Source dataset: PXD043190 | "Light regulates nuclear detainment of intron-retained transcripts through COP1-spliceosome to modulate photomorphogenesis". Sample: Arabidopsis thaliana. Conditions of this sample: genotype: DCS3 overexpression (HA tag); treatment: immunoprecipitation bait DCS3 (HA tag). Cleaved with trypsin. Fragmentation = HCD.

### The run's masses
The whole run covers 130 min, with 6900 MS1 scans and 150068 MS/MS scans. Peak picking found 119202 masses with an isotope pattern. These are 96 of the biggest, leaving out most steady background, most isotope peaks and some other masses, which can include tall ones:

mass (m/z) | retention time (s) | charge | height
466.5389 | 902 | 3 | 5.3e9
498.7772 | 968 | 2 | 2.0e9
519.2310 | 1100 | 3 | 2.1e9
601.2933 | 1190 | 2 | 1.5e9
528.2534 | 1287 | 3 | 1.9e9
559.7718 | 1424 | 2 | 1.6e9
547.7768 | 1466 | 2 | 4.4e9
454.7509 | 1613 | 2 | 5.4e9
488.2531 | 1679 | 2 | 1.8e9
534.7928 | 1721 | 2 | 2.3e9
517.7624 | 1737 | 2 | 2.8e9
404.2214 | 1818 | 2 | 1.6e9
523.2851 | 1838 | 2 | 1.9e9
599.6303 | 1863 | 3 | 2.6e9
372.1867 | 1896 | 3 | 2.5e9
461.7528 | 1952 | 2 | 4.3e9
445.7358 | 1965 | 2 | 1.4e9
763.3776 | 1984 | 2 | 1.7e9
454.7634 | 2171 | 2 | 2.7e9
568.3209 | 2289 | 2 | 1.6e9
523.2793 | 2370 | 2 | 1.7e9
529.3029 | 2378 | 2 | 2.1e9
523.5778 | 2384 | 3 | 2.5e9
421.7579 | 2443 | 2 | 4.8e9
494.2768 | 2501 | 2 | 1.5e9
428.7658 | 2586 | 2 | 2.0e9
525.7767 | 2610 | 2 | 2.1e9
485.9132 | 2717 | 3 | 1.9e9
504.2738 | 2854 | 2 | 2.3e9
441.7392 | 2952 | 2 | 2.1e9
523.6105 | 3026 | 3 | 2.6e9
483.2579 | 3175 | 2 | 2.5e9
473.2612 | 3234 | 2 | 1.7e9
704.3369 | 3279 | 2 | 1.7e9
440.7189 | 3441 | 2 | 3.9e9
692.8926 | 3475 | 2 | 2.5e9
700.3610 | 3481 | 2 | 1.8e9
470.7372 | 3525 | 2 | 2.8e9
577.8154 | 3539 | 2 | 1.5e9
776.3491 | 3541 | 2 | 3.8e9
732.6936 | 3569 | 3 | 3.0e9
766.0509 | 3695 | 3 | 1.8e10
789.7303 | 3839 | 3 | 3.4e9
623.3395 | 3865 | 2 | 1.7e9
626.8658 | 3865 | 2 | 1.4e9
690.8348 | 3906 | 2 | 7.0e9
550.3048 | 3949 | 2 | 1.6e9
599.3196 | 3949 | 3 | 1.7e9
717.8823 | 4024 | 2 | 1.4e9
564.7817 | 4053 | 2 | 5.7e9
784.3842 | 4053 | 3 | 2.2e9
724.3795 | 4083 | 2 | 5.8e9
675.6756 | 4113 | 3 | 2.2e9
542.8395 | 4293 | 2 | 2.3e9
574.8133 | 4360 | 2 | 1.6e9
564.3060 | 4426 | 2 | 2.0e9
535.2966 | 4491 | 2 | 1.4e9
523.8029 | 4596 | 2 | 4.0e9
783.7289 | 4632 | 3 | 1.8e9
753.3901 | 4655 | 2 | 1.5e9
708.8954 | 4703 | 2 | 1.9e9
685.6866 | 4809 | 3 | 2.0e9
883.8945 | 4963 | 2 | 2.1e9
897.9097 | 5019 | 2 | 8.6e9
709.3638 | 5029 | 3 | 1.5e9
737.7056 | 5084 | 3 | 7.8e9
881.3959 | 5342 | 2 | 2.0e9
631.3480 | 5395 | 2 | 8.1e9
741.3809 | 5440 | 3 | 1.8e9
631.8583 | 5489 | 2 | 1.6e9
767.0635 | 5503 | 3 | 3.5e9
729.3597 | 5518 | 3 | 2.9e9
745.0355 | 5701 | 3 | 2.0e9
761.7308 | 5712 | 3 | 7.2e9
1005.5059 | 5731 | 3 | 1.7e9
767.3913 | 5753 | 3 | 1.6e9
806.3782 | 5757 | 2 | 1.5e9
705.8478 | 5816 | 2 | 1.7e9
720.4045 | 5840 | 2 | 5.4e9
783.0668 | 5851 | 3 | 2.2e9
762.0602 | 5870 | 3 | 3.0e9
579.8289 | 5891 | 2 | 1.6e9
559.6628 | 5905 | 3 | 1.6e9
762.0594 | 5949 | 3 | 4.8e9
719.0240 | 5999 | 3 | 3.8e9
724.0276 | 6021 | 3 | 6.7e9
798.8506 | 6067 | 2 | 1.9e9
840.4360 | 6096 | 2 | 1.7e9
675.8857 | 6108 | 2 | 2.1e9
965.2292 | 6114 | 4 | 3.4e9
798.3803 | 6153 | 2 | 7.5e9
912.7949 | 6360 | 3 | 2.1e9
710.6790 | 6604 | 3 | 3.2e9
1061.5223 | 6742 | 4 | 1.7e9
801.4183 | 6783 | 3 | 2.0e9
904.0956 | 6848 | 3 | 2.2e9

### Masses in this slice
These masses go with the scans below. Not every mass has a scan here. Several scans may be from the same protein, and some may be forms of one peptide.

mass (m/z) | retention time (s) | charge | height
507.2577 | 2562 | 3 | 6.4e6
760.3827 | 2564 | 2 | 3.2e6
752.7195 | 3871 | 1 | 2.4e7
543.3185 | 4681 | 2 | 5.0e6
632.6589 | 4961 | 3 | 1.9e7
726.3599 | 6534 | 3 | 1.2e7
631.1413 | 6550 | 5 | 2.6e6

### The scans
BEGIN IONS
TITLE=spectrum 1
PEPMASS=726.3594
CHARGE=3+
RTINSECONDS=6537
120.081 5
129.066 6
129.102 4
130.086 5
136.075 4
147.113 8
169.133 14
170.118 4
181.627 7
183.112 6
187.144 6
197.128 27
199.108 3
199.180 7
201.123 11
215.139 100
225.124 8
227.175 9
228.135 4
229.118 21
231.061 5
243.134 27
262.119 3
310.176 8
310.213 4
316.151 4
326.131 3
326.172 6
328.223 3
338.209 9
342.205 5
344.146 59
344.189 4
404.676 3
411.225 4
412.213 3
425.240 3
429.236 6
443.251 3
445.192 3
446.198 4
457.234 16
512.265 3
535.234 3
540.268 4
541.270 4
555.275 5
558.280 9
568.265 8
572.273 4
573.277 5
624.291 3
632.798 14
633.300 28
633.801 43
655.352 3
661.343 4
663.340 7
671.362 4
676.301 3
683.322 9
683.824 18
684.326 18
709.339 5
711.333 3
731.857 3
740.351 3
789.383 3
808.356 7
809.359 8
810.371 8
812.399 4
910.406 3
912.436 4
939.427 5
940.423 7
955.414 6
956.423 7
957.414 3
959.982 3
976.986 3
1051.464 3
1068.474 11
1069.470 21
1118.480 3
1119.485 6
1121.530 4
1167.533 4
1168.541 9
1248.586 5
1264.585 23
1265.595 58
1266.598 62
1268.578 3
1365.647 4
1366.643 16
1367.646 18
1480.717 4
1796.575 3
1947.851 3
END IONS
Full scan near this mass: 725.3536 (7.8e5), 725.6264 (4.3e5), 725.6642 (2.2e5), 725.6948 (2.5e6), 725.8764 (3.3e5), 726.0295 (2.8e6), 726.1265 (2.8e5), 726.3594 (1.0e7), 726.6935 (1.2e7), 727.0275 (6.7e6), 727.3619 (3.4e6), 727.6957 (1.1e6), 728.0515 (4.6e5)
First choice: EILDDLLTPVEETHDFYK [0.99]
Source protein: KH domain-containing protein At4g26480 (At4g26480, Q0WLR1)
Matched peaks:
147.113,y1
310.176,y2
572.273,y4
709.339,y5
810.371,y6
939.427,y7
1068.474,y8
1167.533,y9
1264.585,y10
632.798,y10++
1365.647,y11
683.322,y11++
243.134,b2
129.102,y1-H2O
130.086,y1-NH3
624.291,y10-NH3++
225.124,b2-H2O
338.209,b3-H2O
568.265,b5-H2O
215.139,a2
328.223,a3
326.172,PVE internal
342.205,ILD internal
344.146,LDD internal
443.251,DLLT internal
457.234,ILDD internal
120.081,Imm-F
136.075,Imm-Y

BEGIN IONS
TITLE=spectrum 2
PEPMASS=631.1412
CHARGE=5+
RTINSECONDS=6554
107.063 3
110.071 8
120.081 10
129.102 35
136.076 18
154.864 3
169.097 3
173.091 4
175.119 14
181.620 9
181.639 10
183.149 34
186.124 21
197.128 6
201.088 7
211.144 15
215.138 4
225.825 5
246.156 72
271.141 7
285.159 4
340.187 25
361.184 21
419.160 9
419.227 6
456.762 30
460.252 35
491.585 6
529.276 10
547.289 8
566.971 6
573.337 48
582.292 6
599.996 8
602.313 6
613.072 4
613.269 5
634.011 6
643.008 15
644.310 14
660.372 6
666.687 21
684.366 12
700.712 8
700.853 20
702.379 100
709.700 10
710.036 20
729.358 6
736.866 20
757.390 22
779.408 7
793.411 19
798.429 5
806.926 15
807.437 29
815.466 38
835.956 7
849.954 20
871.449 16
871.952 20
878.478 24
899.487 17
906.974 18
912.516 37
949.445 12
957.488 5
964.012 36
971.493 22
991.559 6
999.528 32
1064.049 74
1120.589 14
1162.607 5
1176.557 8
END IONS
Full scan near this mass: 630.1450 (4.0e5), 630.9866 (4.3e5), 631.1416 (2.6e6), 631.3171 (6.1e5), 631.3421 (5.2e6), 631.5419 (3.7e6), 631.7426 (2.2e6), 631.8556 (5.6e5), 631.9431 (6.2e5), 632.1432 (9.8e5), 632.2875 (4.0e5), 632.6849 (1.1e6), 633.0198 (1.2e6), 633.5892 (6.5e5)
First choice: GKPGYEHLNEPLHILVEAELPIEIVDAR [0.99]
Source protein: KH domain-containing protein At4g26480 (At4g26480, Q0WLR1) (or a close relative)
Matched peaks:
175.119,y1
246.156,y2
361.184,y3
460.252,y4
573.337,y5
702.379,y6
815.466,y7
912.516,y8
456.762,y8++
186.124,b2
736.866,b13++
491.585,b13+++
793.411,b14++
529.276,b14+++
849.954,b15++
566.971,b15+++
899.487,b16++
599.996,b16+++
964.012,b17++
643.008,b17+++
999.528,b18++
666.687,b18+++
1064.049,b19++
709.700,b19+++
1120.589,b20++
684.366,y6-H2O
798.429,y7-NH3
169.097,b2-NH3
173.091,EA-CO internal
183.149,PL-CO internal
201.088,EA internal
211.144,PL internal
340.187,EPL internal
110.071,Imm-H
136.076,Imm-Y
710.036,b19+++ isotope

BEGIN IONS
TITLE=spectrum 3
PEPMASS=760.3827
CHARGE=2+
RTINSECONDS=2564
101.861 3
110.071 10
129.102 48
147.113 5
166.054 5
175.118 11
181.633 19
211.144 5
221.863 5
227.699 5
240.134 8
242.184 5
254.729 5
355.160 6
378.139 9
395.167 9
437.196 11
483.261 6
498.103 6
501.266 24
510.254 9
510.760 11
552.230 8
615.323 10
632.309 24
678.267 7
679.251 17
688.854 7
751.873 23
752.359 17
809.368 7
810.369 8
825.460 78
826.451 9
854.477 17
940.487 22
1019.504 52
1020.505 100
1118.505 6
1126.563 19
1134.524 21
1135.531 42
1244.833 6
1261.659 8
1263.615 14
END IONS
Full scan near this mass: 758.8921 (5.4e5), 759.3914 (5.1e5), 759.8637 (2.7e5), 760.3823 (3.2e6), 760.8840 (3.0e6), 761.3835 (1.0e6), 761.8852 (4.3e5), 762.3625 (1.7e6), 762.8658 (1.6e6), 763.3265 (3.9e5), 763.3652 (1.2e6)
First choice: GSIKDPIKEDMMR [0.99]
Source protein: KH domain-containing protein At4g26480 (At4g26480, Q0WLR1)
Matched peaks:
175.118,y1
437.196,y3
552.230,y4
809.368,y6
1019.504,y8
510.254,y8++
1134.524,y9
501.266,b5
240.134,b3-H2O
483.261,b5-H2O
751.873,parent-NH3++
510.760,y8++ isotope

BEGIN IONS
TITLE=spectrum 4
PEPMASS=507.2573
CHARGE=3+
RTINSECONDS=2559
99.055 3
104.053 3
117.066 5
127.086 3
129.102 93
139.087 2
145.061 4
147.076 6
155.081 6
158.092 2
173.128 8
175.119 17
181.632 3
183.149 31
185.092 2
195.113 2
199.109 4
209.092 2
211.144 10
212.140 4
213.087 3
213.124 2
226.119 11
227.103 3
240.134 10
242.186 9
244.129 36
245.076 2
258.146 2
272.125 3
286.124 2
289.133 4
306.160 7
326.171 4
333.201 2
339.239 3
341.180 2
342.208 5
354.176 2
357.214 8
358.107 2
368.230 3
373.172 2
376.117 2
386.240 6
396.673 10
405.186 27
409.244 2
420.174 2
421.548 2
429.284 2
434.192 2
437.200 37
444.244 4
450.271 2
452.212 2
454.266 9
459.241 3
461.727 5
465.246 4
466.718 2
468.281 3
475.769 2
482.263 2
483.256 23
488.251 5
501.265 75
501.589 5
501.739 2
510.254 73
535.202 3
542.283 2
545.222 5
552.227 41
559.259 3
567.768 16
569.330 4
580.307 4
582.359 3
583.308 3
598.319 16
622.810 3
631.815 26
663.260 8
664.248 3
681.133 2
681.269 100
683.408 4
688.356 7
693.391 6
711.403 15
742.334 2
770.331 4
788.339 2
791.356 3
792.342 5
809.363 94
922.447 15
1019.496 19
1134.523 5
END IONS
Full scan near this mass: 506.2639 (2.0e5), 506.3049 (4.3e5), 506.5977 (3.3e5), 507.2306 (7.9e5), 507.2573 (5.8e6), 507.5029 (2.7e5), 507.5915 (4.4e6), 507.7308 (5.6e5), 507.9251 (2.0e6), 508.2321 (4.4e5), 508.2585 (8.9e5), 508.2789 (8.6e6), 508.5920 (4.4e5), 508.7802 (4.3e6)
The same neutral mass as scan 3, at another charge and at about the same time. Shared peaks include that scan's b5, y1, y3, y4, y6, y8, y8++ and y9.
First choice: GSIKDPIKEDMMR [0.99]
Source protein: KH domain-containing protein At4g26480 (At4g26480, Q0WLR1)
Matched peaks:
175.119,y1
306.160,y2
437.200,y3
552.227,y4
681.269,y5
809.363,y6
405.186,y6++
922.447,y7
461.727,y7++
1019.496,y8
510.254,y8++
1134.523,y9
567.768,y9++
631.815,y10++
421.548,y10+++
688.356,y11++
459.241,y11+++
488.251,y12+++
145.061,b2
258.146,b3
386.240,b4
501.265,b5
598.319,b6
711.403,b7
542.283,b10++
158.092,y1-NH3
289.133,y2-NH3
420.174,y3-NH3
535.202,y4-NH3
663.260,y5-H2O
664.248,y5-NH3
791.356,y6-H2O
792.342,y6-NH3
396.673,y6-NH3++
501.739,y8-NH3++
559.259,y9-NH3++
622.810,y10-H2O++
240.134,b3-H2O
368.230,b4-H2O
483.256,b5-H2O
580.307,b6-H2O
693.391,b7-H2O
475.769,b9-H2O++
117.066,a2
683.408,a7
183.149,PI-CO internal
185.092,DP-CO internal
211.144,PI internal
213.087,DP internal
242.186,IK internal
244.129,KD internal
245.076,ED internal
326.171,DPI internal
339.239,PIK internal
341.180,KDP internal
357.214,IKD internal
358.107,EDM-H2O internal
373.172,KED internal
376.117,EDM internal
444.244,SIKD internal
454.266,IKDP internal
468.281,PIKE internal
583.308,PIKED internal
104.053,Imm-M

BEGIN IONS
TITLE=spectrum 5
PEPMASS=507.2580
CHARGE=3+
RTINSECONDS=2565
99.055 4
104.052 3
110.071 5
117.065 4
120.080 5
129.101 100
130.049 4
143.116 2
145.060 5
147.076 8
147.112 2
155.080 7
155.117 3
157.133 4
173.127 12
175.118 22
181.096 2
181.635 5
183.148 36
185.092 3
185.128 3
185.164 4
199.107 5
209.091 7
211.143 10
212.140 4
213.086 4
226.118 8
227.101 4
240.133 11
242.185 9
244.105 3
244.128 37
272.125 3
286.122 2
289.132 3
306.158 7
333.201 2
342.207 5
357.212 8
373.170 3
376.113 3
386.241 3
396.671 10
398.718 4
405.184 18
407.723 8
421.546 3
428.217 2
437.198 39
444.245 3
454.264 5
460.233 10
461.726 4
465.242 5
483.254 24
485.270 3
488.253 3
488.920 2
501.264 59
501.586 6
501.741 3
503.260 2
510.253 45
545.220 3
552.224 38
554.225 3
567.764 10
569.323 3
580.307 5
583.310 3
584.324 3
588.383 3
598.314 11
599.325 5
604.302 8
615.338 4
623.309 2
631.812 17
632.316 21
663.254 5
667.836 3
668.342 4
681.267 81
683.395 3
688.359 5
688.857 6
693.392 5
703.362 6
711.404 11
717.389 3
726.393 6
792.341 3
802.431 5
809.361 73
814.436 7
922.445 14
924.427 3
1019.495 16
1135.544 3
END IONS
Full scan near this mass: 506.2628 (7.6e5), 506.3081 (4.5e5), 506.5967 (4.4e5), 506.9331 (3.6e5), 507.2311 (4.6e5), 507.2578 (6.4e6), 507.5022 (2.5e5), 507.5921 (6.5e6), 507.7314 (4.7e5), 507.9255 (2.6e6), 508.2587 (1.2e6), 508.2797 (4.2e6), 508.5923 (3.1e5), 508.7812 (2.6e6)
The same neutral mass as scan 3, at another charge and at about the same time. The peaks in common include scan 3's b5, y1, y3, y4, y6, y8 and y8++.
First choice: GSIKDPIKEDMMR [0.99]
Source protein: KH domain-containing protein At4g26480 (At4g26480, Q0WLR1)
Matched peaks:
175.118,y1
306.158,y2
437.198,y3
552.224,y4
681.267,y5
809.361,y6
405.184,y6++
922.445,y7
461.726,y7++
1019.495,y8
510.253,y8++
567.764,y9++
631.812,y10++
421.546,y10+++
688.359,y11++
145.060,b2
386.241,b4
501.264,b5
598.314,b6
711.404,b7
289.132,y2-NH3
663.254,y5-H2O
792.341,y6-NH3
396.671,y6-NH3++
501.741,y8-NH3++
240.133,b3-H2O
483.254,b5-H2O
580.307,b6-H2O
693.392,b7-H2O
117.065,a2
501.586,parent-NH3+++
183.148,PI-CO internal
185.092,DP-CO internal
211.143,PI internal
213.086,DP internal
242.185,IK internal
244.128,KD internal
357.212,IKD internal
373.170,KED internal
376.113,EDM internal
444.245,SIKD internal
454.264,IKDP internal
583.310,PIKED internal
104.052,Imm-M
632.316,y10++ isotope
688.857,y11++ isotope

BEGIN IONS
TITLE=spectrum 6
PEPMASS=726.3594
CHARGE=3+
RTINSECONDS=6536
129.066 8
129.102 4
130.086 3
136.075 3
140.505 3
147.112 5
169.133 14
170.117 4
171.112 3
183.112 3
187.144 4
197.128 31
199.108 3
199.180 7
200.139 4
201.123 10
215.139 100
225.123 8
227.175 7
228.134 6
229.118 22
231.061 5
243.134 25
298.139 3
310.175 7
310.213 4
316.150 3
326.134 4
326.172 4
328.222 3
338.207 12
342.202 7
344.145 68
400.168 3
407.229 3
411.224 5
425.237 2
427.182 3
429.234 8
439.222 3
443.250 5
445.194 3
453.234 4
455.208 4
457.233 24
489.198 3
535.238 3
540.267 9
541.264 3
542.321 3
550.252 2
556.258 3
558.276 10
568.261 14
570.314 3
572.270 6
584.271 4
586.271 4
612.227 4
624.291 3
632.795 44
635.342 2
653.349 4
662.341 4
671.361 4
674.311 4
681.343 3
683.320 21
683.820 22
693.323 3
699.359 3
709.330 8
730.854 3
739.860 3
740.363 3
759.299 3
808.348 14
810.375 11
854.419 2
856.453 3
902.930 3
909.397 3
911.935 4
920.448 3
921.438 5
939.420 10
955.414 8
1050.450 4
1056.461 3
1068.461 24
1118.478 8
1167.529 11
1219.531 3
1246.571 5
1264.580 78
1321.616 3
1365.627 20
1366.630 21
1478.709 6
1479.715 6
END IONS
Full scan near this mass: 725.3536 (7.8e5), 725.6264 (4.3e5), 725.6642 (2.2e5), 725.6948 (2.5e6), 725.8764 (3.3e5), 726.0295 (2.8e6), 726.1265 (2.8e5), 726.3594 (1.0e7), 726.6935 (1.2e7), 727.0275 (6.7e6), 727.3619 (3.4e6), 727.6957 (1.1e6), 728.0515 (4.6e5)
Same precursor as scan 1 and at about the same time. The peaks in common include scan 1's y6, y7, y8, y9, y10, y10++, y11 and y11++.
First choice: EILDDLLTPVEETHDFYK [0.99]
Source protein: KH domain-containing protein At4g26480 (At4g26480, Q0WLR1)
Matched peaks:
147.112,y1
310.175,y2
572.270,y4
709.330,y5
810.375,y6
939.420,y7
1068.461,y8
1167.529,y9
584.271,y9++
1264.580,y10
632.795,y10++
1365.627,y11
683.320,y11++
1478.709,y12
739.860,y12++
243.134,b2
586.271,b5
699.359,b6
129.102,y1-H2O
130.086,y1-NH3
1050.450,y8-H2O
1246.571,y10-H2O
674.311,y11-H2O++
730.854,y12-H2O++
225.123,b2-H2O
338.207,b3-H2O
453.234,b4-H2O
568.261,b5-H2O
681.343,b6-H2O
215.139,a2
328.222,a3
558.276,a5
671.361,a6
169.133,PV-CO internal
171.112,TP-CO internal
197.128,PV internal
199.108,TP internal
199.180,IL-CO internal
201.123,LD-CO internal
227.175,IL internal
229.118,LD internal
231.061,DD internal
326.172,PVE internal
342.202,ILD internal
344.145,LDD internal
443.250,DLLT internal
556.258,PVEET internal
693.323,PVEETH internal
136.075,Imm-Y
683.820,y11++ isotope
740.363,y12++ isotope
1366.630,y11 isotope
1479.715,y12 isotope

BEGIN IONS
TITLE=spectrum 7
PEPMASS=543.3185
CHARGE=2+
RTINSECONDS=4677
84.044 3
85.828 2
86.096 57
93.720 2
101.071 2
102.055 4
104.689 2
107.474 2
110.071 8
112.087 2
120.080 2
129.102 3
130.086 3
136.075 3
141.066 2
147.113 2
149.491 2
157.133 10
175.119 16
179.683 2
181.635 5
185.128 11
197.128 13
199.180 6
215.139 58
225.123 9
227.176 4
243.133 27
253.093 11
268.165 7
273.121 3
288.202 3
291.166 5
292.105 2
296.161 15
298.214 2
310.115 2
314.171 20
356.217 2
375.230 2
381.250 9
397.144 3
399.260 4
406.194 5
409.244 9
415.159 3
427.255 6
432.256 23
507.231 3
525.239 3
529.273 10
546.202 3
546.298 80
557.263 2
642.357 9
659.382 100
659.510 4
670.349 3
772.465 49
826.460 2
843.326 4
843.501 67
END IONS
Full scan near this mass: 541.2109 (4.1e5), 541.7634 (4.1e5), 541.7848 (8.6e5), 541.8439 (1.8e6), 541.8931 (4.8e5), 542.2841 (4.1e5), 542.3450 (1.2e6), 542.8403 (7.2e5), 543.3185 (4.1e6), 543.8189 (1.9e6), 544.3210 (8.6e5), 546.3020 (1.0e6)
First choice: ELALLNGSLR [0.99]
Source protein: KH domain-containing protein At4g26480 (At4g26480, Q0WLR1)
Matched peaks:
175.119,y1
288.202,y2
375.230,y3
432.256,y4
546.298,y5
659.382,y6
772.465,y7
843.501,y8
243.133,b2
314.171,b3
427.255,b4
529.273,y5-NH3
642.357,y6-NH3
225.123,b2-H2O
296.161,b3-H2O
409.244,b4-H2O
102.055,a1
215.139,a2
399.260,a4
157.133,LA-CO internal
185.128,LA internal
199.180,LL-CO internal
227.176,LL internal
298.214,LAL internal
84.044,Imm-E-H2O
86.096,Imm-L/I
112.087,Imm-R-NH3

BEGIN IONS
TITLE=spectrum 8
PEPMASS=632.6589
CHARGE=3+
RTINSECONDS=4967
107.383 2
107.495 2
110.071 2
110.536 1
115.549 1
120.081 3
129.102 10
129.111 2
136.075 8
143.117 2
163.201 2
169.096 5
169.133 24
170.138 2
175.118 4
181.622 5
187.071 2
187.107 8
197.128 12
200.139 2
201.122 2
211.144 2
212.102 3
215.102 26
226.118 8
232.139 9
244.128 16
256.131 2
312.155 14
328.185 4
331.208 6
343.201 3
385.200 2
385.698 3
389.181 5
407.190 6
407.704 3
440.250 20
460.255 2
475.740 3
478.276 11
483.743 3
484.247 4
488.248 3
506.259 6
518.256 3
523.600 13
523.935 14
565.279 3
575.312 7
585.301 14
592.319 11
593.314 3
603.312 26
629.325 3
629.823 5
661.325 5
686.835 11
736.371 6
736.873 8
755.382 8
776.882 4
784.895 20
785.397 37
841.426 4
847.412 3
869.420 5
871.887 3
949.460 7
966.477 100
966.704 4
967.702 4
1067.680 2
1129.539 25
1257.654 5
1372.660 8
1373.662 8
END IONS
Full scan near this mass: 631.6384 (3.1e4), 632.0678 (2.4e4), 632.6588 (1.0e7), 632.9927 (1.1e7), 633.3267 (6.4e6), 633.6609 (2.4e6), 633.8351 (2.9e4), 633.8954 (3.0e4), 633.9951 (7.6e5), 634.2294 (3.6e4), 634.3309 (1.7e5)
First choice: VDIPVDKYPNYNFVGR [0.99]
Source protein: KH domain-containing protein At4g26480 (At4g26480, Q0WLR1)
Matched peaks:
175.118,y1
232.139,y2
331.208,y3
478.276,y4
592.319,y5
755.382,y6
869.420,y7
966.477,y8
483.743,y8++
1129.539,y9
565.279,y9++
629.325,y10++
1372.660,y11
686.835,y11++
736.371,y12++
784.895,y13++
523.600,y13+++
215.102,b2
328.185,b3
187.107,a2
169.133,PV-CO internal
197.128,PV internal
211.144,IP internal
212.102,PN internal
244.128,DK internal
312.155,PVD internal
407.190,DKY internal
440.250,PVDK internal
506.259,VDKY internal
603.312,PVDKY internal
120.081,Imm-F
136.075,Imm-Y
170.138,PV-CO internal isotope
484.247,y8++ isotope
523.935,y13+++ isotope
736.873,y12++ isotope
785.397,y13++ isotope
1373.662,y11 isotope

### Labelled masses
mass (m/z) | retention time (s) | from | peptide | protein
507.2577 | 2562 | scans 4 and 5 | GSIKDPIKEDMMR | At4g26480
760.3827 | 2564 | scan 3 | GSIKDPIKEDMMR | At4g26480
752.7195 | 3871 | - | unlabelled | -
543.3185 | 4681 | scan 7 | ELALLNGSLR | At4g26480
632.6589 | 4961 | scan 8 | VDIPVDKYPNYNFVGR | At4g26480
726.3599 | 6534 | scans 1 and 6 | EILDDLLTPVEETHDFYK | At4g26480
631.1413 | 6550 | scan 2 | GKPGYEHLNEPLHILVEAELPIEIVDAR | At4g26480 (or a close relative)

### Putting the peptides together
- Scans 1, 2, 3, 4, 5, 6, 7 and 8: 5 peptides of KH domain-containing protein At4g26480 (At4g26480, Q0WLR1). These scans cover residues 164-179, 205-245, 251-268 and 274-283 of its 308 residues. 1 of the peptides could also come from a close relative.